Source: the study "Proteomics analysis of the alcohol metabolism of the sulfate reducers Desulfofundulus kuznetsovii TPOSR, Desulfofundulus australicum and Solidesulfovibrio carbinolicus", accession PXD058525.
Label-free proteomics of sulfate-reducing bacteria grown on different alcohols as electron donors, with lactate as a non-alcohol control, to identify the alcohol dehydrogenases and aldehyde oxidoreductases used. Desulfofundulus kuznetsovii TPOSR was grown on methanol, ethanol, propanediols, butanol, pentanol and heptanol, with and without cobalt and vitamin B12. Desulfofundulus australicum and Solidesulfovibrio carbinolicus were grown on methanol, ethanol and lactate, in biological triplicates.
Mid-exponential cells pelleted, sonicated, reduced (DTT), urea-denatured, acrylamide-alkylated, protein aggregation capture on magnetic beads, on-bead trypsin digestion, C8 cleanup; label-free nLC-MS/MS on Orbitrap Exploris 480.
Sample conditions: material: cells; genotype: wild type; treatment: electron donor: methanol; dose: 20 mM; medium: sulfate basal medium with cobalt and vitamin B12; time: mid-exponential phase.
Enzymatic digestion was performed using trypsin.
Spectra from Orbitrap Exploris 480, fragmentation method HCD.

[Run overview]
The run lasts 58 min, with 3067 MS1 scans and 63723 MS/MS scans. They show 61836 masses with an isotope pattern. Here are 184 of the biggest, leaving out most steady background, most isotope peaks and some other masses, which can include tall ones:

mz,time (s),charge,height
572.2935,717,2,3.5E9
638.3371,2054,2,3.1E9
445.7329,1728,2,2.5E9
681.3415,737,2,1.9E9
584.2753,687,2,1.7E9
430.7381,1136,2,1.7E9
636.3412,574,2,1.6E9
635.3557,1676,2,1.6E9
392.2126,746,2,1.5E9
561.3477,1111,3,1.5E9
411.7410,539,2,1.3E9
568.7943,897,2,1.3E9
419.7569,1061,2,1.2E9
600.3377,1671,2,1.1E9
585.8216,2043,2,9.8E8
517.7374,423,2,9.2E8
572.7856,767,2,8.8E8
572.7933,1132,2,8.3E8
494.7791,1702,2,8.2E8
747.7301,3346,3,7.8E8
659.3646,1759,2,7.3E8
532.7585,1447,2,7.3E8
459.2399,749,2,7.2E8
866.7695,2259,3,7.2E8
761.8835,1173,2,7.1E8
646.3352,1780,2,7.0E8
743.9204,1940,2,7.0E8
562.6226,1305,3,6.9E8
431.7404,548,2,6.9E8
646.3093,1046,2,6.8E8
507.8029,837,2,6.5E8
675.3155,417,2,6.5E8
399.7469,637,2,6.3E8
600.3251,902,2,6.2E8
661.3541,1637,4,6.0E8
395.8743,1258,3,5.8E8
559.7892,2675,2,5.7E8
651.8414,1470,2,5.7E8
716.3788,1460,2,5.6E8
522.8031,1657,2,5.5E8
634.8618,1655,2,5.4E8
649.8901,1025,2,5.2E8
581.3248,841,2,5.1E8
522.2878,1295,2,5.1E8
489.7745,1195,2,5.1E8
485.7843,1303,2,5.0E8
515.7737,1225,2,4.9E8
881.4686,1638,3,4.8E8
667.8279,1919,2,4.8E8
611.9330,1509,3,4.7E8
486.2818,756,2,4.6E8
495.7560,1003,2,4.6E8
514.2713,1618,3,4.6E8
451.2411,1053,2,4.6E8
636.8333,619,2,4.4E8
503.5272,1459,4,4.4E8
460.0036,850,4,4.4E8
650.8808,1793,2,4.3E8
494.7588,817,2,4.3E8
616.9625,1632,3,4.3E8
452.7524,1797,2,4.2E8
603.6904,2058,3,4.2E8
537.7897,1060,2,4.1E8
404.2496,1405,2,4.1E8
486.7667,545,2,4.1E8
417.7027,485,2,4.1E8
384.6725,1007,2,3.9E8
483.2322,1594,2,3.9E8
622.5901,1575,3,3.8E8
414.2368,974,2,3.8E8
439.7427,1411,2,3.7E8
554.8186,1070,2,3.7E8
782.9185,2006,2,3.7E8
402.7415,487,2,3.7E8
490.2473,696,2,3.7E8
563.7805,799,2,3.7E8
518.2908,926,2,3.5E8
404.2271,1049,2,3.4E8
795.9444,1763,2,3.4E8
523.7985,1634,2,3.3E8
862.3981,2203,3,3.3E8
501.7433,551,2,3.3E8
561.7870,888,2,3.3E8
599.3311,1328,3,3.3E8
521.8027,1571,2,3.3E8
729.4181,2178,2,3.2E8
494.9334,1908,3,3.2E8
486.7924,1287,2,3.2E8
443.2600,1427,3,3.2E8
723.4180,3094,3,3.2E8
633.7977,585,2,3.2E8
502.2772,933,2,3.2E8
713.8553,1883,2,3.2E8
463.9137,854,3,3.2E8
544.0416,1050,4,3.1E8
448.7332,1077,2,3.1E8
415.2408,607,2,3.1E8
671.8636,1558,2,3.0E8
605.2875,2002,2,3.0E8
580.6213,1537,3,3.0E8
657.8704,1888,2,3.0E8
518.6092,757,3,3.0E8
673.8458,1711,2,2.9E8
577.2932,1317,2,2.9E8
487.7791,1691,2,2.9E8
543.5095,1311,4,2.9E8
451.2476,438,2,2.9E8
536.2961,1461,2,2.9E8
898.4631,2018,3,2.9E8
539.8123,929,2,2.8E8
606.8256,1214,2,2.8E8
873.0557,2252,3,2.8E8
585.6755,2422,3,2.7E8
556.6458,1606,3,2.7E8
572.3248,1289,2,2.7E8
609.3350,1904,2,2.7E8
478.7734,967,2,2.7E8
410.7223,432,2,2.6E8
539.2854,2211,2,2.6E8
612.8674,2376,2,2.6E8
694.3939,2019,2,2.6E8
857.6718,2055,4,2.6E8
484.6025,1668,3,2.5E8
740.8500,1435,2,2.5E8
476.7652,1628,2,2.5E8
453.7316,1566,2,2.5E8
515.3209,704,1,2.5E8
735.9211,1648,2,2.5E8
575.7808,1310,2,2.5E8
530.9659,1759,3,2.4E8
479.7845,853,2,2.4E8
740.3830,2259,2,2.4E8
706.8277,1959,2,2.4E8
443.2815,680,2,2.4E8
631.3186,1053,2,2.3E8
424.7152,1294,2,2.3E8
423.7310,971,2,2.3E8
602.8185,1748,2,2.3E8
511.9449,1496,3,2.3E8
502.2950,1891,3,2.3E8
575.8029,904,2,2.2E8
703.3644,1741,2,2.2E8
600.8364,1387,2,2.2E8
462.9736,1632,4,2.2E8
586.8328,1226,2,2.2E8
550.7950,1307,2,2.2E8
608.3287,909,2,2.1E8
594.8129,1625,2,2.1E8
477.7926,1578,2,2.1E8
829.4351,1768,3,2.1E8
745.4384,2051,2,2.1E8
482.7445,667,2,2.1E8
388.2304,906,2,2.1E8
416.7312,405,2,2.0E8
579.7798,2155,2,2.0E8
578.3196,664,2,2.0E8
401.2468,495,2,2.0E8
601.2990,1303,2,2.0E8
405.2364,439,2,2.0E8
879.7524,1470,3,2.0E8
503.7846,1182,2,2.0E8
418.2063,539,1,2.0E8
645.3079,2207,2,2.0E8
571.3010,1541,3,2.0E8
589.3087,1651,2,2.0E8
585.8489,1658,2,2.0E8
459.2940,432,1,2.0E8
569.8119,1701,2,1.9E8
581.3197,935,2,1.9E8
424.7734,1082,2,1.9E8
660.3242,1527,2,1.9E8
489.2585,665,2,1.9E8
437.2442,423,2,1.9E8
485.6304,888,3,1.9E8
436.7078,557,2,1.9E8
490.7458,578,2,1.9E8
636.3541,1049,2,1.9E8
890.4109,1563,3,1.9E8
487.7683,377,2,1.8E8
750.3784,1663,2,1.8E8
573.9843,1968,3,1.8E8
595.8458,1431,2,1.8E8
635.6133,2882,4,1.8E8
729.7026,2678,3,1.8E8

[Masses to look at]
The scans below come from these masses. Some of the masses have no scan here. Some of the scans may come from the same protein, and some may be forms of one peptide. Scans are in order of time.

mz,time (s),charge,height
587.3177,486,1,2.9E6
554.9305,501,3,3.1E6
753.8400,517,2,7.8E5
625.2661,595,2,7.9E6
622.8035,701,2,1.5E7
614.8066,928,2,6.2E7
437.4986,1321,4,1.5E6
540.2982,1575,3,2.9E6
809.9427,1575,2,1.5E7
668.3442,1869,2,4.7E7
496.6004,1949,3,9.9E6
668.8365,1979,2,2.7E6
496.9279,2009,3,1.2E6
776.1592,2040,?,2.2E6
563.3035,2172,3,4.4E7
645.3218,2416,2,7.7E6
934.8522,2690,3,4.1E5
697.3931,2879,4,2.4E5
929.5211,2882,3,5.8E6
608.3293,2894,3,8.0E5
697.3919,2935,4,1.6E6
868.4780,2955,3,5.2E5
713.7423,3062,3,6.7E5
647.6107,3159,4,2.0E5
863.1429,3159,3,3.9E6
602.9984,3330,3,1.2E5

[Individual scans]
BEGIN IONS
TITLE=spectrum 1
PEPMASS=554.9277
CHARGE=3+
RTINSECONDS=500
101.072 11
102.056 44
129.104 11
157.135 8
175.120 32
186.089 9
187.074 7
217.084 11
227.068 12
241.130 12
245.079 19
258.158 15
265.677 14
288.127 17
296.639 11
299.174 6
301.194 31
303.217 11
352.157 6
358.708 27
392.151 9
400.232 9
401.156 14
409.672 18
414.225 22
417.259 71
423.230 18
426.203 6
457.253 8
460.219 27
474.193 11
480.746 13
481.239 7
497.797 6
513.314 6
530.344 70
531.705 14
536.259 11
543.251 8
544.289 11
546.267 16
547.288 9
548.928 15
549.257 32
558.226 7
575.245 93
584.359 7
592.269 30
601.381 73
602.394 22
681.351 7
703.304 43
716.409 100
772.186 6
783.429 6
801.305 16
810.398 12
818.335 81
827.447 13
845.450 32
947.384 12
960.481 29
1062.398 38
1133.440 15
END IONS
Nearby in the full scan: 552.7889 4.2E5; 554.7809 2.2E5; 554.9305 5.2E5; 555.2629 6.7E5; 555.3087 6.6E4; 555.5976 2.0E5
Candidates:
- TRSDDQDEDAINKR (very strong)
From: Adenylate kinase (adk, A0A4P6I2T3, Solidesulfovibrio carbinolicus)
Ions assigned: 101.072 Q immonium, 102.056 E immonium, 175.120 y_1, 187.074 internal DA, 217.084 internal DE-CO, 227.068 internal DE-H2O, 241.130 b_2-NH3, 245.079 internal DE, 258.158 b_2, 265.677 y_4++, 288.127 b_5++, 301.194 y_5++, 303.217 y_2, 352.157 b_6++, 358.708 y_6++, 400.232 y_3-NH3, 401.156 b_7-NH3++, 409.672 b_7++, 414.225 y_7-H2O++, 417.259 y_3, 423.230 y_7++, 460.219 b_4, 474.193 b_8++, 480.746 y_8++, 513.314 y_4-NH3, 530.344 y_4, 531.705 b_9++, 536.259 y_9-NH3++, 548.928 precursor-H2O+++, 549.257 precursor-NH3+++, 558.226 b_5-NH3, 575.245 b_5, 584.359 y_5-NH3, 601.381 y_5, 703.304 b_6, 716.409 y_6, 801.305 b_7-NH3, 818.335 b_7, 827.447 y_7-H2O, 845.450 y_7, 947.384 b_8, 960.481 y_8, 1062.398 b_9, 1133.440 b_10
Probably co-isolated: NAIEHSPAGGR/2 at m/z 554.78, with 186.089 b_2, 299.174 b_3, 457.253 y_5, 544.289 y_6, 681.351 y_7

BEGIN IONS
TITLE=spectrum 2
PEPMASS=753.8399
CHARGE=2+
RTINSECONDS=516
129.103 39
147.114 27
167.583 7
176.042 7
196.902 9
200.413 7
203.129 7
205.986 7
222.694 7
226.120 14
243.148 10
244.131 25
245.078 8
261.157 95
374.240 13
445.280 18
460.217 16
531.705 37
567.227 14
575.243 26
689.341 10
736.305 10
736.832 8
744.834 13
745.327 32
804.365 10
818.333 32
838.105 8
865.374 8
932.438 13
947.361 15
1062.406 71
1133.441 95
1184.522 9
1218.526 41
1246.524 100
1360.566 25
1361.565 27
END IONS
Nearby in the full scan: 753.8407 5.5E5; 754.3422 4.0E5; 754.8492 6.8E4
Relative to scan 1, this peptide measures about 156.10 Da lighter. Recurring here: scan 1's b_4, b_5, b_7, b_9, b_9++ and b_10. Shifted by that mass: scan 1's y_3 to 261.157 (y_2 here), y_4 to 374.240 (y_3 here), y_5 to 445.280 (y_4 here), y_7 to 689.341 (y_6 here).
Candidates:
- TRSDDQDEDAINK (very strong)
From: Adenylate kinase (adk, A0A4P6I2T3, Solidesulfovibrio carbinolicus)
Ions assigned: 129.103 y_1-H2O, 147.114 y_1, 243.148 y_2-H2O, 244.131 y_2-NH3, 245.078 internal DE, 261.157 y_2, 374.240 y_3, 445.280 y_4, 460.217 b_4, 531.705 b_9++, 567.227 b_10++, 575.243 b_5, 689.341 y_6, 744.834 precursor-H2O++, 745.327 precursor-NH3++, 804.365 y_7, 818.333 b_7, 932.438 y_8, 947.361 b_8, 1062.406 b_9, 1133.441 b_10, 1218.526 a_11, 1246.524 b_11, 1360.566 b_12, 1361.565 b_12 M+1

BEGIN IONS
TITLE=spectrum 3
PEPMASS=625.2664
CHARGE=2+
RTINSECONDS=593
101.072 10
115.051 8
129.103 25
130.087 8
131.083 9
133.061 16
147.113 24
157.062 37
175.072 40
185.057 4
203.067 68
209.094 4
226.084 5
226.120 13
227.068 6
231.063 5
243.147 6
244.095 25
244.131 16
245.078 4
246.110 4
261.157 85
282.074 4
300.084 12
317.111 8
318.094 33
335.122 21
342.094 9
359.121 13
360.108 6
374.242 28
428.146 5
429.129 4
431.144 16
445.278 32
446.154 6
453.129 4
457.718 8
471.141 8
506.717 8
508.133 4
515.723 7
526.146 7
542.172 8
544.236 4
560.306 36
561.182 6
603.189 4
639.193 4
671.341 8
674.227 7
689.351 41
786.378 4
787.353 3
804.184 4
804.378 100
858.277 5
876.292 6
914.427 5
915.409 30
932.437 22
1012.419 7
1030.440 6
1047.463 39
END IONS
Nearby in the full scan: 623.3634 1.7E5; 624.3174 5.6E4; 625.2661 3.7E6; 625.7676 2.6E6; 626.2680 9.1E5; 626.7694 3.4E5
Relative to scan 2, the neutral mass is about 257.15 Da lighter. Recurring here: scan 2's y_1, y_2, y_3, y_4, y_6, y_7 and y_8. Shifted by that mass: that scan's b_4 to 203.067 (b_2 here), b_5 to 318.094 (b_3 here), b_7 to 561.182 (b_5 here), b_10 to 876.292 (b_8 here).
Candidates:
- SDDQDEDAINK (very strong)
From: Adenylate kinase (adk, A0A4P6I2T3, Solidesulfovibrio carbinolicus)
Ions assigned: 101.072 Q immonium, 129.103 y_1-H2O, 130.087 y_1-NH3, 147.113 y_1, 175.072 a_2, 185.057 b_2-H2O, 203.067 b_2, 227.068 internal DE-H2O, 231.063 internal DD, 243.147 y_2-H2O, 244.095 internal DQ, 244.131 y_2-NH3, 245.078 internal DE, 261.157 y_2, 300.084 b_3-H2O, 318.094 b_3, 342.094 internal DED-H2O, 359.121 internal DDQ, 360.108 internal DED, 374.242 y_3, 428.146 b_4-H2O, 429.129 b_4-NH3, 431.144 internal DEDA, 445.278 y_4, 446.154 b_4, 457.718 y_8-H2O++, 515.723 y_9-NH3++, 560.306 y_5, 561.182 b_5, 671.341 y_6-H2O, 689.351 y_6, 787.353 y_7-NH3, 804.378 y_7, 858.277 b_8-H2O, 876.292 b_8, 914.427 y_8-H2O, 915.409 y_8-NH3, 932.437 y_8, 1030.440 y_9-NH3, 1047.463 y_9

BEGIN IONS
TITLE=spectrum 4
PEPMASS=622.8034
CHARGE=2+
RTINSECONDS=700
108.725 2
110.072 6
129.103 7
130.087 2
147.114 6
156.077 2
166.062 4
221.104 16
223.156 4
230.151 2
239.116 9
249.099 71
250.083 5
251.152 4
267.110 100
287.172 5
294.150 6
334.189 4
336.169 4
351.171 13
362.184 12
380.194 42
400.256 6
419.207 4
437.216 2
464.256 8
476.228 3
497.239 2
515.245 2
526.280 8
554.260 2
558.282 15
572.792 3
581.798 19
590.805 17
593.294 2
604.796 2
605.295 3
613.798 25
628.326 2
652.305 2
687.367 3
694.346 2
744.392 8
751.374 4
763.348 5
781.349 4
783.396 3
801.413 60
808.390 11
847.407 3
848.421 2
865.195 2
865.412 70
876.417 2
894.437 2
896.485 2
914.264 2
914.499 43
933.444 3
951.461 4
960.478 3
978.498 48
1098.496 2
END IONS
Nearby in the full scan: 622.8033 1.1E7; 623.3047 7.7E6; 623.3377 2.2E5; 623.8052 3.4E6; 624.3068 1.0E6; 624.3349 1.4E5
Candidates:
- EHIGGGTELGM[Oxidation]K (very strong)
From: Adenylate kinase (adk, A0A4P6I2T3, Solidesulfovibrio carbinolicus)
Ions assigned: 110.072 H immonium, 129.103 y_1-H2O, 130.087 y_1-NH3, 147.114 y_1, 223.156 internal HI-CO, 230.151 y_2-CH4SO, 239.116 a_2, 249.099 b_2-H2O, 251.152 internal HI, 267.110 b_2, 287.172 y_3-CH4SO, 294.150 y_2, 351.171 y_3, 362.184 b_3-H2O, 380.194 b_3, 400.256 y_4-CH4SO, 419.207 b_4-H2O, 437.216 b_4, 464.256 y_4, 476.228 b_10++, 526.280 y_11-CH4SO++, 558.282 y_11++, 590.805 precursor-CH4SO++, 593.294 y_5, 613.798 precursor-H2O++, 652.305 b_7, 687.367 y_7-CH4SO, 694.346 y_6, 744.392 y_8-CH4SO, 751.374 y_7, 781.349 b_8, 801.413 y_9-CH4SO, 808.390 y_8, 847.407 y_9-H2O, 865.412 y_9, 876.417 b_9-H2O, 894.437 b_9, 914.499 y_10-CH4SO, 933.444 b_10-H2O, 951.461 b_10, 960.478 y_10-H2O, 978.498 y_10, 1098.496 b_11

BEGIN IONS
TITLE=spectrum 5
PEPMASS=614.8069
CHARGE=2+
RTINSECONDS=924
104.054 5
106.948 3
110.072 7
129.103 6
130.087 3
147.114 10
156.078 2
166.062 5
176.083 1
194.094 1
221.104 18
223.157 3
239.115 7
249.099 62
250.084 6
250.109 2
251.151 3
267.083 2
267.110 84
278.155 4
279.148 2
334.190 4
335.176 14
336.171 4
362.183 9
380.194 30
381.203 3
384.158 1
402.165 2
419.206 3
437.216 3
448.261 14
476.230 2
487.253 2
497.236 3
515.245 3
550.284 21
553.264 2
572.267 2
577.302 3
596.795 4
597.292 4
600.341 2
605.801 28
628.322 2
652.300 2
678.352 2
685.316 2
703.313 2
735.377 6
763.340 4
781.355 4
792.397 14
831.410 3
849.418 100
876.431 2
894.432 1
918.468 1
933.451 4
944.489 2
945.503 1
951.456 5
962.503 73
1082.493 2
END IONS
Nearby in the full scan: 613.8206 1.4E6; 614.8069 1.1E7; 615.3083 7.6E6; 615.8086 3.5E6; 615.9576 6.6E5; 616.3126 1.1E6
Relative to scan 4, the neutral mass is about 15.99 Da lighter. Recurring here: that scan's b_2, b_3, b_4, b_8, b_9, b_10, b_10++ and y_1. Moved by the same mass: scan 4's b_11 to 1082.493, y_2 to 278.155, y_3 to 335.176, y_4 to 448.261, y_5 to 577.302.
Candidates:
- EHIGGGTELGMK (very strong)
From: Adenylate kinase (adk, A0A4P6I2T3, Solidesulfovibrio carbinolicus)
Ions assigned: 104.054 M immonium, 110.072 H immonium, 129.103 y_1-H2O, 130.087 y_1-NH3, 147.114 y_1, 223.157 internal HI-CO, 239.115 a_2, 249.099 b_2-H2O, 251.151 internal HI, 267.110 b_2, 278.155 y_2, 335.176 y_3, 362.183 b_3-H2O, 380.194 b_3, 419.206 b_4-H2O, 437.216 b_4, 448.261 y_4, 476.230 b_10++, 550.284 y_11++, 577.302 y_5, 605.801 precursor-H2O++, 678.352 y_6, 735.377 y_7, 763.340 b_8-H2O, 781.355 b_8, 792.397 y_8, 831.410 y_9-H2O, 849.418 y_9, 876.431 b_9-H2O, 894.432 b_9, 933.451 b_10-H2O, 944.489 y_10-H2O, 951.456 b_10, 962.503 y_10, 1082.493 b_11

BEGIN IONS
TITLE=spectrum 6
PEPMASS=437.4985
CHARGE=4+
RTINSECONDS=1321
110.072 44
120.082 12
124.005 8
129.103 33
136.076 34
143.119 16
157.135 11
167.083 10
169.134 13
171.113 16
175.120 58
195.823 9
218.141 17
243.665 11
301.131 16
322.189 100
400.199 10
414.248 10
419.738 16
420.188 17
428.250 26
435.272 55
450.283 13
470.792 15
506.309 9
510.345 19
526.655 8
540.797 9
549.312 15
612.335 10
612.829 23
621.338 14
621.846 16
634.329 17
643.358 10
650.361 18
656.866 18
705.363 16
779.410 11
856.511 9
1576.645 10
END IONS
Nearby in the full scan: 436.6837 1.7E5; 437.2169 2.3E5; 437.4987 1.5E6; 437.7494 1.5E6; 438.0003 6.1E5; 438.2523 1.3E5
Candidates:
- KKYNLAHIESGAIFR (very strong)
From: Adenylate kinase (adk, A0A4P6I2T3, Solidesulfovibrio carbinolicus)
Ions assigned: 110.072 H immonium, 120.082 F immonium, 129.103 b_2++, 136.076 Y immonium, 175.120 y_1, 218.141 y_3++, 322.189 y_2, 419.738 b_7-NH3++, 428.250 b_7++, 435.272 y_3, 506.309 y_4, 540.797 b_9-NH3++, 549.312 b_9++, 612.335 b_11-H2O++, 612.829 b_11-NH3++, 621.338 b_11++, 650.361 y_6, 656.866 b_12++, 779.410 y_7

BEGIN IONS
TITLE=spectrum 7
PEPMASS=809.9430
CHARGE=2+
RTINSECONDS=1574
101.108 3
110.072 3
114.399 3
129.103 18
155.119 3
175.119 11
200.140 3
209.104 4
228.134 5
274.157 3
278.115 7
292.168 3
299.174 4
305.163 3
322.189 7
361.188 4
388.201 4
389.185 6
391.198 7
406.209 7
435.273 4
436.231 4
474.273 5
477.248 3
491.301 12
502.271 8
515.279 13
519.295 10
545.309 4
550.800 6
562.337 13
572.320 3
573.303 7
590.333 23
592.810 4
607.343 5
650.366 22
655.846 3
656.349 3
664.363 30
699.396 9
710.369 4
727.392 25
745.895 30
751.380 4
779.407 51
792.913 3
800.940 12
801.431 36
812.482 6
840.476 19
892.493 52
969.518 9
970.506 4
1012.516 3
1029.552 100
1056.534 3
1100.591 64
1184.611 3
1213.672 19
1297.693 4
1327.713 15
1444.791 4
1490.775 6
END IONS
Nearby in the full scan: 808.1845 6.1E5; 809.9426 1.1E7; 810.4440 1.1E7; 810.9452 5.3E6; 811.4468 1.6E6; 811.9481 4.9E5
Compared with scan 6, the neutral mass is about 128.09 Da lighter. The peaks in common include scan 6's y_1, y_2, y_3, y_6 and y_7. Moved by the same mass, divided by the ion's charge: that scan's b_12++ to 592.810 (b_11++ here).
Candidates:
- KYNLAHIESGAIFR (very strong)
From: Adenylate kinase (adk, A0A4P6I2T3, Solidesulfovibrio carbinolicus)
Ions assigned: 101.108 a_1, 110.072 H immonium, 175.119 y_1, 200.140 internal NL-CO, 209.104 internal AH, 228.134 internal NL, 274.157 b_2-H2O, 278.115 internal YN, 292.168 b_2, 299.174 internal NLA, 305.163 y_2-NH3, 322.189 y_2, 388.201 b_3-H2O, 389.185 b_3-NH3, 391.198 internal YNL, 406.209 b_3, 435.273 y_3, 436.231 internal NLAH, 491.301 a_4, 502.271 b_4-NH3, 515.279 y_9++, 519.295 b_4, 550.800 y_10++, 562.337 a_5, 572.320 b_5-H2O, 573.303 b_5-NH3, 590.333 b_5, 592.810 b_11++, 607.343 y_11++, 650.366 y_6, 655.846 y_12-NH3++, 656.349 y_12-NH3++ M+1, 664.363 y_12++, 699.396 a_6, 710.369 b_6-NH3, 727.392 b_6, 745.895 y_13++, 779.407 y_7, 800.940 precursor-H2O++, 801.431 precursor-NH3++, 812.482 a_7, 840.476 b_7, 892.493 y_8, 969.518 b_8, 1012.516 y_9-NH3, 1029.552 y_9, 1100.591 y_10, 1184.611 b_11, 1213.672 y_11, 1297.693 b_12, 1327.713 y_12, 1490.775 y_13

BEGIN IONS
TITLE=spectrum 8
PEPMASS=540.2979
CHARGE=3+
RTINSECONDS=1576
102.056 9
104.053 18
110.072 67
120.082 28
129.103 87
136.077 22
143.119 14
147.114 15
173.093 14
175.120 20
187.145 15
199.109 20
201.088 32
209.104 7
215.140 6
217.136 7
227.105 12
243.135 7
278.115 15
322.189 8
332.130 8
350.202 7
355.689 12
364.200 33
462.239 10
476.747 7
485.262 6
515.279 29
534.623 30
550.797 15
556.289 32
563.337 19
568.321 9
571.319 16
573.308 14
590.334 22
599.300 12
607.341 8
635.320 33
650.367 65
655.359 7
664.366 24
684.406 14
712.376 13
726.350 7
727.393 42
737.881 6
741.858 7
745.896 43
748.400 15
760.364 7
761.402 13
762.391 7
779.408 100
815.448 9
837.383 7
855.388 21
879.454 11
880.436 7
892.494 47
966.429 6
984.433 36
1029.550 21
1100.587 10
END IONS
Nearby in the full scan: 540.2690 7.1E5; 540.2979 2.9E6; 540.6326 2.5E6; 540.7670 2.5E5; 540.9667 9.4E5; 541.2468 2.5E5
The same neutral mass as scan 7, in a different charge state and at about the same time. Recurring here: scan 7's y_8, y_9, y_9++, y_10, y_10++, y_11++, y_12++ and y_13++.
Candidates:
- KYNLAHIESGAIFR (very strong)
From: Adenylate kinase (adk, A0A4P6I2T3, Solidesulfovibrio carbinolicus)
Ions assigned: 102.056 E immonium, 110.072 H immonium, 120.082 F immonium, 136.077 Y immonium, 175.120 y_1, 209.104 internal AH, 215.140 internal IE-CO, 243.135 internal IE, 278.115 internal YN, 322.189 y_2, 355.689 b_6-NH3++, 364.200 b_6++, 462.239 internal YNLA, 476.747 b_8-NH3++, 485.262 b_8++, 515.279 y_9++, 534.623 precursor-NH3+++, 550.797 y_10++, 563.337 y_5, 573.308 b_5-NH3, 590.334 b_5, 607.341 y_11++, 650.367 y_6, 655.359 y_12-H2O++, 664.366 y_12++, 727.393 b_6, 745.896 y_13++, 761.402 y_7-H2O, 762.391 y_7-NH3, 779.408 y_7, 892.494 y_8, 1029.550 y_9, 1100.587 y_10

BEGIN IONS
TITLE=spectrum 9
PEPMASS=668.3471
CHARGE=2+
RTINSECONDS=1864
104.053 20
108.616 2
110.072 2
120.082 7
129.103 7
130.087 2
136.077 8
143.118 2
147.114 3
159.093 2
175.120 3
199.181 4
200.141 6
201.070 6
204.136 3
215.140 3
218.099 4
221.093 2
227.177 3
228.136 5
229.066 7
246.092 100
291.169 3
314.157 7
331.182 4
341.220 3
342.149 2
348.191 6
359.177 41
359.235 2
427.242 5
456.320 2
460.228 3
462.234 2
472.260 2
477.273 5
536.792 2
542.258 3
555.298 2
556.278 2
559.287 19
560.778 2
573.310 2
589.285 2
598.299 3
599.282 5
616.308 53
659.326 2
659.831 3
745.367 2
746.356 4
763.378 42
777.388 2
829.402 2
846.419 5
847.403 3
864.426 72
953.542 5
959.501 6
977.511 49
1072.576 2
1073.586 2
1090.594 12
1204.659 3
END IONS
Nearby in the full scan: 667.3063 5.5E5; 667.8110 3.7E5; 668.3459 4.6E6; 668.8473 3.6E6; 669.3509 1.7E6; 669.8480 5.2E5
Candidates:
- MNILTFGPNGSGK (very strong)
From: Adenylate kinase (adk, A0A4P6I2T3, Solidesulfovibrio carbinolicus)
Ions assigned: 104.053 M immonium, 120.082 F immonium, 129.103 y_1-H2O, 130.087 y_1-NH3, 147.114 y_1, 199.181 internal IL-CO, 200.141 internal NI-CO, 204.136 y_2, 215.140 internal LT, 218.099 a_2, 227.177 internal IL, 228.136 internal NI, 229.066 b_2-NH3, 246.092 b_2, 291.169 y_3, 331.182 a_3, 341.220 internal NIL, 342.149 b_3-NH3, 348.191 y_4, 359.177 b_3, 462.234 y_5, 472.260 b_4, 536.792 y_11-H2O++, 542.258 y_6-NH3, 555.298 b_5-H2O, 556.278 b_5-NH3, 559.287 y_6, 573.310 b_5, 598.299 y_7-H2O, 599.282 y_7-NH3, 616.308 y_7, 659.831 precursor-NH3++, 745.367 y_8-H2O, 746.356 y_8-NH3, 763.378 y_8, 846.419 y_9-H2O, 847.403 y_9-NH3, 864.426 y_9, 959.501 y_10-H2O, 977.511 y_10, 1072.576 y_11-H2O, 1073.586 y_11-H2O M+1, 1090.594 y_11

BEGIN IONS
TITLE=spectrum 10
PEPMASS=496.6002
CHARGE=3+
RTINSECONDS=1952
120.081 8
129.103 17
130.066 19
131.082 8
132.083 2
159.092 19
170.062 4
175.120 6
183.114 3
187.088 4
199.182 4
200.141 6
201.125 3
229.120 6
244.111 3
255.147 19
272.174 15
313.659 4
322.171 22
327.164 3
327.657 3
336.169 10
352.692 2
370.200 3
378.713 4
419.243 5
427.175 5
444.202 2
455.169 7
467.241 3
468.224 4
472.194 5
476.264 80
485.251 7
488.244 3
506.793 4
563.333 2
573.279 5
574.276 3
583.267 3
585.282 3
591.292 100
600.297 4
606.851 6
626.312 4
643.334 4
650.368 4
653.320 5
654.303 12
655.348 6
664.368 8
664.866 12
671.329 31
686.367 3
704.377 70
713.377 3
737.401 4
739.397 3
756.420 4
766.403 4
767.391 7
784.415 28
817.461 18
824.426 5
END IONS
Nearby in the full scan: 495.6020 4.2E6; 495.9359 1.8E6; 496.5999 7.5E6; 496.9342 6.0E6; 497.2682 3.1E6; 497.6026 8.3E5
Candidates:
- AKGGNGWLLDGFPR (strong)
From: Adenylate kinase (adk, A0A4P6I2T3, Solidesulfovibrio carbinolicus)
Ions assigned: 120.081 F immonium, 159.092 W immonium, 175.120 y_1, 183.114 b_2-NH3, 200.141 b_2, 201.125 internal LD-CO, 229.120 internal LD, 244.111 internal GW, 255.147 y_2-NH3, 272.174 y_2, 327.164 b_7-H2O++, 327.657 b_7-NH3++, 336.169 b_7++, 352.692 y_6++, 419.243 y_3, 467.241 b_6-H2O, 468.224 b_6-NH3, 476.264 y_4, 485.251 b_6, 573.279 y_5-H2O, 591.292 y_5, 600.297 b_12-NH3++, 643.334 a_7, 653.320 b_7-H2O, 654.303 b_7-NH3, 671.329 b_7, 686.367 y_6-H2O, 704.377 y_6, 756.420 a_8, 766.403 b_8-H2O, 767.391 b_8-NH3, 784.415 b_8, 817.461 y_7

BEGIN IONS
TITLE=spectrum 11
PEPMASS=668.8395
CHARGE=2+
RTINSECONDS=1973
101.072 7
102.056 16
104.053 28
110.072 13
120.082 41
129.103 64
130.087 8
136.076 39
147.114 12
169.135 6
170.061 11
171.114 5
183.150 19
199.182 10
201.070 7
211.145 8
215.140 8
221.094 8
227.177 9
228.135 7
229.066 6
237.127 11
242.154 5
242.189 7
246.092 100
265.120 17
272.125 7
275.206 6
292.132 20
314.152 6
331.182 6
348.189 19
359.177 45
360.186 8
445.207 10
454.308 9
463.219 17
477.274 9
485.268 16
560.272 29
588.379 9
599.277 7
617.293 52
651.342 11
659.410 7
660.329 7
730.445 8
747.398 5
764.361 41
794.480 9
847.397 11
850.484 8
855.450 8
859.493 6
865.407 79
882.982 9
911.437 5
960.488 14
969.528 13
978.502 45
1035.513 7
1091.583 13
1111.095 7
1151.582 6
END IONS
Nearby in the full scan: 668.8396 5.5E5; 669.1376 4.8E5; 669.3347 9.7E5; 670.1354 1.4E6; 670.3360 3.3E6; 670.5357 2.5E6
Compared with scan 9, this peptide measures about 0.98 Da heavier. Recurring here: scan 9's b_2, b_3, y_1 and y_4. Shifted by that mass: that scan's y_5 to 463.219, y_6 to 560.272, y_7 to 617.293, y_8 to 764.361, y_9 to 865.407.
Candidates:
- MNILTFGPN[Deamidated]GSGK (very strong)
From: Adenylate kinase (adk, A0A4P6I2T3, Solidesulfovibrio carbinolicus)
Ions assigned: 104.053 M immonium, 120.082 F immonium, 129.103 y_1-H2O, 130.087 y_1-NH3, 147.114 y_1, 199.182 internal IL-CO, 215.140 internal LT, 227.177 internal IL, 228.135 internal NI, 229.066 b_2-NH3, 246.092 b_2, 272.125 y_6-NH3++, 331.182 a_3, 348.189 y_4, 359.177 b_3, 445.207 y_5-H2O, 463.219 y_5, 560.272 y_6, 599.277 y_7-H2O, 617.293 y_7, 660.329 precursor-NH3++, 764.361 y_8, 847.397 y_9-H2O, 865.407 y_9, 960.488 y_10-H2O, 978.502 y_10, 1091.583 y_11

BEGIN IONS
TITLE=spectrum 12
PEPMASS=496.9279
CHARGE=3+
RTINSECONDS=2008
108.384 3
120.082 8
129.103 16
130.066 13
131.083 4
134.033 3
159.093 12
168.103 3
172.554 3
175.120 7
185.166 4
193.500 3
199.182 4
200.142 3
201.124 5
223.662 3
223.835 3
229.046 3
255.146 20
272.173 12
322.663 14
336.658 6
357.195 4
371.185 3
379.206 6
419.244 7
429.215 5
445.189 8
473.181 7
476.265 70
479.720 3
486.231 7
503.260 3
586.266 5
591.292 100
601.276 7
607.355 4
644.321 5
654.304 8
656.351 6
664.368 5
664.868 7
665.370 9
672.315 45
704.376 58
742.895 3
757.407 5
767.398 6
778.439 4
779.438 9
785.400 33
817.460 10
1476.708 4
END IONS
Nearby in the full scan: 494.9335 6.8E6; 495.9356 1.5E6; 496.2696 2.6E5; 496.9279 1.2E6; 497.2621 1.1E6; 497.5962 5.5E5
Compared with scan 10, the neutral mass is about 0.98 Da heavier. The peaks in common include that scan's b_2, y_1, y_2, y_3, y_4, y_5, y_6 and y_7. Moved by the same mass, divided by the ion's charge: scan 10's b_6 to 486.231, b_7 to 672.315, b_7++ to 336.658, b_8 to 785.400.
Candidates:
- AKGGN[Deamidated]GWLLDGFPR (strong)
From: Adenylate kinase (adk, A0A4P6I2T3, Solidesulfovibrio carbinolicus)
Ions assigned: 120.082 F immonium, 159.093 W immonium, 175.120 y_1, 200.142 b_2, 255.146 y_2-NH3, 272.173 y_2, 336.658 b_7++, 357.195 internal GWL, 419.244 y_3, 429.215 b_5, 476.265 y_4, 486.231 b_6, 591.292 y_5, 644.321 a_7, 654.304 b_7-H2O, 672.315 b_7, 704.376 y_6, 757.407 a_8, 767.398 b_8-H2O, 785.400 b_8, 817.460 y_7

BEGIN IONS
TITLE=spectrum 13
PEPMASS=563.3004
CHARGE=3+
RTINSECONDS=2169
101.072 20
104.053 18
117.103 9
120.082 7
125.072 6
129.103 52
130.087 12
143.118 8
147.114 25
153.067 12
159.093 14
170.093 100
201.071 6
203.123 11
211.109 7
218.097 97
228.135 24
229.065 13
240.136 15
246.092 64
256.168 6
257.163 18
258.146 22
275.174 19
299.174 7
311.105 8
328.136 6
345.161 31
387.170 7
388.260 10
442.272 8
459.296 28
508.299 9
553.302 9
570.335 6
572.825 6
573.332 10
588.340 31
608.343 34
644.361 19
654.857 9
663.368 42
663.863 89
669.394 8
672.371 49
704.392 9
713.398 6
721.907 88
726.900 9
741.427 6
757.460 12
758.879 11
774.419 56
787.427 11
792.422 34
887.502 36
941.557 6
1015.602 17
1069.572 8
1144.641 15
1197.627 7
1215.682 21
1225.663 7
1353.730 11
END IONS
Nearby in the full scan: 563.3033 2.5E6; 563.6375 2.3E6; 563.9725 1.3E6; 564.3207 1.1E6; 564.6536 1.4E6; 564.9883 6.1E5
Candidates:
- NMVQAEKLWEALQK (very strong)
From: Adenylate kinase (adk, A0A4P6I2T3, Solidesulfovibrio carbinolicus)
Ions assigned: 101.072 Q immonium, 104.053 M immonium, 129.103 y_1-H2O, 130.087 y_1-NH3, 147.114 y_1, 159.093 W immonium, 218.097 a_2, 228.135 internal VQ, 229.065 b_2-NH3, 246.092 b_2, 257.163 y_2-H2O, 258.146 y_2-NH3, 275.174 y_2, 299.174 internal VQA, 328.136 b_3-NH3, 345.161 b_3, 387.170 internal WEA, 388.260 y_3, 442.272 y_4-NH3, 459.296 y_4, 508.299 y_8++, 572.825 y_9++, 588.340 y_5, 608.343 y_10++, 663.368 y_11-H2O++, 663.863 y_11-NH3++, 672.371 y_11++, 713.398 y_12-NH3++, 721.907 y_12++, 774.419 y_6, 787.427 y_13++, 887.502 y_7, 1015.602 y_8, 1144.641 y_9, 1215.682 y_10

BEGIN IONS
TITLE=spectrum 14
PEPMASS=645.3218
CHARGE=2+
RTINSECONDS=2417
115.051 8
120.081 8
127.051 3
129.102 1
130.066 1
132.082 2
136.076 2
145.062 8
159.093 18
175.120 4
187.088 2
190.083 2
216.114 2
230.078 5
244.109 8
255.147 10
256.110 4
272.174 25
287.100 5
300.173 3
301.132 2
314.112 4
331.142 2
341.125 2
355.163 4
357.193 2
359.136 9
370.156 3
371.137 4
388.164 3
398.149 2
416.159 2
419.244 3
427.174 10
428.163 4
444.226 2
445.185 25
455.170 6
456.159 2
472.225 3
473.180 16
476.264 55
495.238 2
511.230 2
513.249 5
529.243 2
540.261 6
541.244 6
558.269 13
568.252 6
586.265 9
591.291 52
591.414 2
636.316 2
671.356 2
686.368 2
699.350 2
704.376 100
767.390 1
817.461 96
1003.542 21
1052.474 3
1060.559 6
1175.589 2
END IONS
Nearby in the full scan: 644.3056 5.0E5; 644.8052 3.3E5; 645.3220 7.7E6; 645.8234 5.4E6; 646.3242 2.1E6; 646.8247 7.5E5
Relative to scan 12, this peptide measures about 199.13 Da lighter. Shared peaks include that scan's y_1, y_2, y_3, y_4, y_5, y_6 and y_7. Moved by the same mass: that scan's b_5 to 230.078 (b_3 here), b_6 to 287.100 (b_4 here), b_7 to 473.180 (b_5 here), b_8 to 586.265 (b_6 here).
Candidates:
- GGN[Deamidated]GWLLDGFPR (very strong)
From: Adenylate kinase (adk, A0A4P6I2T3, Solidesulfovibrio carbinolicus)
Ions assigned: 115.051 b_2, 120.081 F immonium, 159.093 W immonium, 175.120 y_1, 216.114 internal GW-CO, 230.078 b_3, 244.109 internal GW, 255.147 y_2-NH3, 272.174 y_2, 287.100 b_4, 300.173 internal WL, 357.193 internal GWL, 359.136 internal N[Deamidated]GW, 416.159 internal GN[Deamidated]GW, 419.244 y_3, 445.185 a_5, 455.170 b_5-H2O, 472.225 internal N[Deamidated]GWL, 473.180 b_5, 476.264 y_4, 558.269 a_6, 568.252 b_6-H2O, 586.265 b_6, 591.291 y_5, 636.316 precursor-H2O++, 671.356 a_7, 686.368 y_6-H2O, 699.350 b_7, 704.376 y_6, 817.461 y_7, 1003.542 y_8, 1060.559 y_9, 1175.589 y_10

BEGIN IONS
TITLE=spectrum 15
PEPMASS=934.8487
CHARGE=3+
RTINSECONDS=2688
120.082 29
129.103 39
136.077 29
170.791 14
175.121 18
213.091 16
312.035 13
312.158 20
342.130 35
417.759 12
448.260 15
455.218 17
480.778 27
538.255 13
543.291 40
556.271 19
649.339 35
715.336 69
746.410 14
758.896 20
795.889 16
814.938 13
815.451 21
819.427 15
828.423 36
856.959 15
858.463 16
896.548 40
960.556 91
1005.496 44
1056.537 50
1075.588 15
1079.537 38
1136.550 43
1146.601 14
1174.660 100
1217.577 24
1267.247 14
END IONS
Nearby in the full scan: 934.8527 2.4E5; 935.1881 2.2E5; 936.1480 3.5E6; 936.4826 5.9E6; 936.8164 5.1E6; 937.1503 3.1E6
Candidates:
- AKGYIDKGELVPDEITIPM[Oxidation]ILETLK (weak)
From: Adenylate kinase (adk, A0A4P6I2T3, Solidesulfovibrio carbinolicus), if the peptide is right
Ions assigned: 120.082 b_3-H2O++, 129.103 y_1-H2O, 136.077 Y immonium, 312.158 internal VPD, 342.130 internal PDE, 455.218 internal PDEI, 480.778 y_8++, 556.271 internal PDEIT, 814.938 b_15++, 815.451 b_8-H2O, 856.959 b_16-NH3++, 896.548 y_8-CH4SO, 960.556 y_8, 1075.588 b_10, 1174.660 b_11

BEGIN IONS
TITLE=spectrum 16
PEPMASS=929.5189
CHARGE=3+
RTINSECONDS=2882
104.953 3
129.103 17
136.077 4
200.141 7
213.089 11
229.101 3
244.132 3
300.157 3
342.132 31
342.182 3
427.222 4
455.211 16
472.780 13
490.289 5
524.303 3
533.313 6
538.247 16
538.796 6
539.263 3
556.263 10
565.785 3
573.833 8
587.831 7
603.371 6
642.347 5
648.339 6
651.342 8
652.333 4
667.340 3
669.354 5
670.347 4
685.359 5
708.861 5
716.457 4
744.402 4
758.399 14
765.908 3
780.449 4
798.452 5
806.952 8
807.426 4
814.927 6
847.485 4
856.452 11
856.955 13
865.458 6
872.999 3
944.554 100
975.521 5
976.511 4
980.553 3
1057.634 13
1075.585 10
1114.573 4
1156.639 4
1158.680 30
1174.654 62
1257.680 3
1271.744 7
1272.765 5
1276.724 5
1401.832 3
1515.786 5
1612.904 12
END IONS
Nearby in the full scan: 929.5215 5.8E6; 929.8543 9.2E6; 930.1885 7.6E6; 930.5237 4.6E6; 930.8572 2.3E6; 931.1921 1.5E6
Candidates:
- AKGYIDKGELVPDEITIPMILETLK (very strong)
From: Adenylate kinase (adk, A0A4P6I2T3, Solidesulfovibrio carbinolicus)
Ions assigned: 129.103 y_1-H2O, 136.077 Y immonium, 200.141 b_2, 213.089 internal PD, 229.101 internal PM, 244.132 internal DK, 300.157 internal GEL, 342.132 internal PDE, 472.780 y_8++, 490.289 y_4, 533.313 b_5, 556.263 internal PDEIT, 587.831 b_11++, 603.371 y_5, 648.339 b_6, 685.359 b_13-NH3++, 716.457 y_6, 758.399 b_14++, 798.452 y_14-NH3++, 806.952 y_14++, 814.927 b_15++, 847.485 y_7, 856.452 b_16-H2O++, 856.955 b_16-NH3++, 865.458 b_16++, 944.554 y_8, 1057.634 y_9, 1075.585 b_10, 1156.639 b_11-H2O, 1158.680 y_10, 1174.654 b_11, 1515.786 b_14, 1612.904 y_14

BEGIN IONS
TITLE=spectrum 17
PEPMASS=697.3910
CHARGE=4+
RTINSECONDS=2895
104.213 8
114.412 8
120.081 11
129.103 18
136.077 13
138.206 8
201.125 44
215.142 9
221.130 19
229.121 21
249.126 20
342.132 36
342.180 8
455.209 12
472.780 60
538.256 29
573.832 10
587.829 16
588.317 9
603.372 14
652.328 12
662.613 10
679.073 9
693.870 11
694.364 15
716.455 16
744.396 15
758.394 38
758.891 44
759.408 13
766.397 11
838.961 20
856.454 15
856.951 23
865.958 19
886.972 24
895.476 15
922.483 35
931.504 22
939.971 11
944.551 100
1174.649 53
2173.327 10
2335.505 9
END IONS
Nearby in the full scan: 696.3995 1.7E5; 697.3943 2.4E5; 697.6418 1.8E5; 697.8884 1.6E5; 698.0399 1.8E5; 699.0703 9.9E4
The same neutral mass as scan 16, at another charge and at about the same time. Shared peaks include that scan's b_11, b_11++, b_14++, y_5, y_6, y_8 and y_8++.
Candidates:
- AKGYIDKGELVPDEITIPMILETLK (strong)
From: Adenylate kinase (adk, A0A4P6I2T3, Solidesulfovibrio carbinolicus)
Ions assigned: 129.103 y_1-H2O, 136.077 Y immonium, 201.125 internal ID-CO, 229.121 internal ID, 342.132 internal PDE, 472.780 y_8++, 587.829 b_11++, 603.372 y_5, 693.870 b_13++, 716.455 y_6, 758.394 b_14++, 758.891 b_14++ M+1, 759.408 b_7-NH3, 856.454 b_16-H2O++, 856.951 b_16-NH3++, 944.551 y_8, 1174.649 b_11

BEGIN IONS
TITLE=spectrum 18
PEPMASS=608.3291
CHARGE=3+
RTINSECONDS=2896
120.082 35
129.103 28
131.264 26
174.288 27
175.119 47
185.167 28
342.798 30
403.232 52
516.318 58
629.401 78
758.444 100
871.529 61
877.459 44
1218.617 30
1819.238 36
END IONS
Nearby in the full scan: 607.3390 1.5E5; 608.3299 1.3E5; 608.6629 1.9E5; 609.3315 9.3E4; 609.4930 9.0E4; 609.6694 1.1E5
Candidates:
- EGM[Oxidation]KLDYVIEILLDR (strong)
From: Adenylate kinase (adk, A0A4P6I2T3, Solidesulfovibrio carbinolicus)
Ions assigned: 175.119 y_1, 403.232 y_3, 516.318 y_4, 629.401 y_5, 758.444 y_6, 871.529 y_7

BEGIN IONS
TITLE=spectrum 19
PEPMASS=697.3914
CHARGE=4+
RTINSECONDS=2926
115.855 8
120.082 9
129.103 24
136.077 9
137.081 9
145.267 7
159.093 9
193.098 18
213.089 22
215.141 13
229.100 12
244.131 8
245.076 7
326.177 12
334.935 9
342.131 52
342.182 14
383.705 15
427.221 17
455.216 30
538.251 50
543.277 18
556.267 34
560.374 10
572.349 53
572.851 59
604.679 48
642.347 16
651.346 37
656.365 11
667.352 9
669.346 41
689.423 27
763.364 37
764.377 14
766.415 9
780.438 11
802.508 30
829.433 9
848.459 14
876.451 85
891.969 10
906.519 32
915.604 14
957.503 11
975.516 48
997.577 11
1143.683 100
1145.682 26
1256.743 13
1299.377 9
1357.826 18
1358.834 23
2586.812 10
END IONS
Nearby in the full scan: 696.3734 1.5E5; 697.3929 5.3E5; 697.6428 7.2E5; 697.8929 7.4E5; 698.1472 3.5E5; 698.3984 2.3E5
Candidates:
- GYIDKGELVPDEITIPMILETLKAK (strong)
From: Adenylate kinase (adk, A0A4P6I2T3, Solidesulfovibrio carbinolicus)
Ions assigned: 129.103 y_1-H2O, 136.077 Y immonium, 193.098 a_2, 213.089 internal PD, 215.141 internal IT, 229.100 internal PM, 244.131 internal DK, 245.076 internal DE, 342.131 internal PDE, 455.216 internal PDEI, 556.267 internal PDEIT, 560.374 y_5, 572.349 y_10++, 572.851 y_10++ M+1, 604.679 y_16+++, 669.346 internal PDEITI, 689.423 y_6, 763.364 b_7, 802.508 y_7, 848.459 a_8, 876.451 b_8, 906.519 y_16++, 915.604 y_8, 957.503 b_9-H2O, 975.516 b_9, 1143.683 y_10, 1357.826 y_12, 1358.834 y_12 M+1

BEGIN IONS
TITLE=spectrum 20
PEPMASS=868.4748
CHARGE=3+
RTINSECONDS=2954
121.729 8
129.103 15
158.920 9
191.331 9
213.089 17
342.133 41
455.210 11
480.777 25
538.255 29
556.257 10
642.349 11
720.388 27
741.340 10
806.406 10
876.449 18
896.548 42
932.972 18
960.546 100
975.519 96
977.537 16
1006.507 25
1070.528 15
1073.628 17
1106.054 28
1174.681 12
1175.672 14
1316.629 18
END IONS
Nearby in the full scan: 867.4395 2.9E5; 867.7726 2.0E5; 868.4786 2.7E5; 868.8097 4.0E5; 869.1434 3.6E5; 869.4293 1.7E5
Compared with scan 19, this peptide measures about 183.13 Da lighter. Shared peaks include scan 19's b_8 and b_9. Moved by the same mass, divided by the ion's charge: that scan's y_10 to 960.546 (y_8 here), y_10++ to 480.777 (y_8++ here), y_12 to 1174.681 (y_10 here).
Candidates:
- GYIDKGELVPDEITIPM[Oxidation]ILETLK (strong)
From: Adenylate kinase (adk, A0A4P6I2T3, Solidesulfovibrio carbinolicus)
Ions assigned: 129.103 y_1-H2O, 213.089 internal PD, 342.133 internal PDE, 480.777 y_8++, 876.449 b_8, 896.548 y_8-CH4SO, 960.546 y_8, 975.519 b_9, 1073.628 y_9, 1174.681 y_10

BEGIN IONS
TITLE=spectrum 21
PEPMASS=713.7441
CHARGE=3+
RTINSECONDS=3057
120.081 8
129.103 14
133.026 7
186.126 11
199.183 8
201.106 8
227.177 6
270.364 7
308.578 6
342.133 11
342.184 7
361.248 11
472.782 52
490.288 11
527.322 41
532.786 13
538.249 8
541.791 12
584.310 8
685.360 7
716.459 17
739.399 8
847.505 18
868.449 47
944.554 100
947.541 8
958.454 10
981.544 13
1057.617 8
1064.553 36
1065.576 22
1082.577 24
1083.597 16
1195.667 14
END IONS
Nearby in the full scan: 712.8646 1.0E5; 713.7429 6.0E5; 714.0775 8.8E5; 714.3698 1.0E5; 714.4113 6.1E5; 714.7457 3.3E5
Against scan 16, the neutral mass is about 647.32 Da lighter. Recurring here: scan 16's y_4, y_6, y_7, y_8 and y_8++. Moved by the same mass, divided by the ion's charge: scan 16's b_11 to 527.322 (b_5 here), b_14 to 868.449 (b_8 here), b_16++ to 541.791 (b_10++ here).
Candidates:
- KGELVPDEITIPMILETLK (very strong)
From: Adenylate kinase (adk, A0A4P6I2T3, Solidesulfovibrio carbinolicus)
Ions assigned: 129.103 y_1-H2O, 186.126 b_2, 199.183 internal IL-CO, 227.177 internal IL, 342.133 internal PDE, 342.184 internal IPM, 361.248 y_3, 472.782 y_8++, 490.288 y_4, 527.322 b_5, 532.786 b_10-H2O++, 541.791 b_10++, 584.310 internal PMILE, 685.360 internal PMILET, 716.459 y_6, 739.399 b_7, 847.505 y_7, 868.449 b_8, 944.554 y_8, 981.544 b_9, 1064.553 b_10-H2O, 1082.577 b_10, 1195.667 b_11

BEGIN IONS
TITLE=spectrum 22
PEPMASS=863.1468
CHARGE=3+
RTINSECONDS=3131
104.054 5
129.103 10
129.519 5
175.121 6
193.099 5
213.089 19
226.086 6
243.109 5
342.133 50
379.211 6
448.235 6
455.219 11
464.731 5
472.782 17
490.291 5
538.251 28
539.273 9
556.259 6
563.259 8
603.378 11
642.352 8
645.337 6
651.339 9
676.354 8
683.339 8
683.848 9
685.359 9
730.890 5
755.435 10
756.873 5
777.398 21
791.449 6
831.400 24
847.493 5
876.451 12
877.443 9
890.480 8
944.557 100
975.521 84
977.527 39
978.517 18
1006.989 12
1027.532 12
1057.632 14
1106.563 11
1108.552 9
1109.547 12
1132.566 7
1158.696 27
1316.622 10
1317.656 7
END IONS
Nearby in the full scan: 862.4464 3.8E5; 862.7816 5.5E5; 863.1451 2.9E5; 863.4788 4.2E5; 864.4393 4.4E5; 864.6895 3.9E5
Relative to scan 20, this peptide measures about 15.98 Da lighter. Recurring here: scan 20's b_8 and b_9. Shifted by that mass, divided by the ion's charge: scan 20's y_8 to 944.557, y_8++ to 472.782, y_9 to 1057.632, y_10 to 1158.696.
Candidates:
- GYIDKGELVPDEITIPMILETLK (strong)
From: Adenylate kinase (adk, A0A4P6I2T3, Solidesulfovibrio carbinolicus)
Ions assigned: 104.054 M immonium, 129.103 y_1-H2O, 193.099 a_2, 213.089 internal PD, 342.133 internal PDE, 455.219 internal PDEI, 472.782 y_8++, 490.291 y_4, 603.378 y_5, 685.359 internal PMILET, 756.873 b_14-H2O++, 847.493 y_7, 876.451 b_8, 944.557 y_8, 975.521 b_9, 977.527 y_17++, 1057.632 y_9, 1158.696 y_10, 1316.622 b_12
Probably co-isolated: EFDRPSVPVLNDLESLTLDMAAR/3 at m/z 863.44, with 175.121 y_1, 448.235 y_4, 777.398 y_7, 831.400 b_7, 890.480 y_8, 1027.532 b_9, 1106.563 y_10

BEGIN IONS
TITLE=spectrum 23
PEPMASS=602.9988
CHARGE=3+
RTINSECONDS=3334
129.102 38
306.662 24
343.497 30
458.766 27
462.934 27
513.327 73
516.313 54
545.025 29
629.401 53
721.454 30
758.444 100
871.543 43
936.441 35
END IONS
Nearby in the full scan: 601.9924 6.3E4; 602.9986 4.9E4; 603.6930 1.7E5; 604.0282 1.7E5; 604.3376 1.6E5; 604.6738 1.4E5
Relative to scan 18, the neutral mass is about 15.99 Da lighter. Shared peaks include scan 18's y_4, y_5 and y_6.
Candidates:
- EGMKLDYVIEILLDR (strong)
From: Adenylate kinase (adk, A0A4P6I2T3, Solidesulfovibrio carbinolicus)
Ions assigned: 516.313 y_4, 629.401 y_5, 758.444 y_6, 936.441 b_8

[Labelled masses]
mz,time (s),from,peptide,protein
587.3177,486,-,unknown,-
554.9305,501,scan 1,TRSDDQDEDAINKR,adk
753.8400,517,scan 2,TRSDDQDEDAINK,adk
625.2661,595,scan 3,SDDQDEDAINK,adk
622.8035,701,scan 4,EHIGGGTELGM[Oxidation]K,adk
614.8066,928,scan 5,EHIGGGTELGMK,adk
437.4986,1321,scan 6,KKYNLAHIESGAIFR,adk
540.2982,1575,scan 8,KYNLAHIESGAIFR,adk
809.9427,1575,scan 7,KYNLAHIESGAIFR,adk
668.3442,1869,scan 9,MNILTFGPNGSGK,adk
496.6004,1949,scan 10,AKGGNGWLLDGFPR,adk
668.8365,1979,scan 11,MNILTFGPN[Deamidated]GSGK,adk
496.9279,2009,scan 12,AKGGN[Deamidated]GWLLDGFPR,adk
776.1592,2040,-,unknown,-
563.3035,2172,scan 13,NMVQAEKLWEALQK,adk
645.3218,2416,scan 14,GGN[Deamidated]GWLLDGFPR,adk
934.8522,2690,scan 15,AKGYIDKGELVPDEITIPM[Oxidation]ILETLK (uncertain),"adk, if the peptide is right"
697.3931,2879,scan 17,AKGYIDKGELVPDEITIPMILETLK,adk
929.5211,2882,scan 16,AKGYIDKGELVPDEITIPMILETLK,adk
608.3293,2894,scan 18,EGM[Oxidation]KLDYVIEILLDR,adk
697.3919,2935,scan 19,GYIDKGELVPDEITIPMILETLKAK,adk
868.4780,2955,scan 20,GYIDKGELVPDEITIPM[Oxidation]ILETLK,adk
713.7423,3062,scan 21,KGELVPDEITIPMILETLK,adk
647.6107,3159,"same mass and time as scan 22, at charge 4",GYIDKGELVPDEITIPMILETLK,adk
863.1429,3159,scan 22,GYIDKGELVPDEITIPMILETLK,adk
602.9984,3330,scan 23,EGMKLDYVIEILLDR,adk

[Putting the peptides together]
- Scans 1, 2, 3, 4, 5, 6, 7, 8, 9, 10, 11, 12, 13, 14, 16, 17, 18, 19, 20, 21, 22 and 23: 15 peptides of Adenylate kinase (adk, A0A4P6I2T3, Solidesulfovibrio carbinolicus). These scans cover residues 1-13, 22-116 and 160-173 of its 223 residues. Scan 15 may belong here too.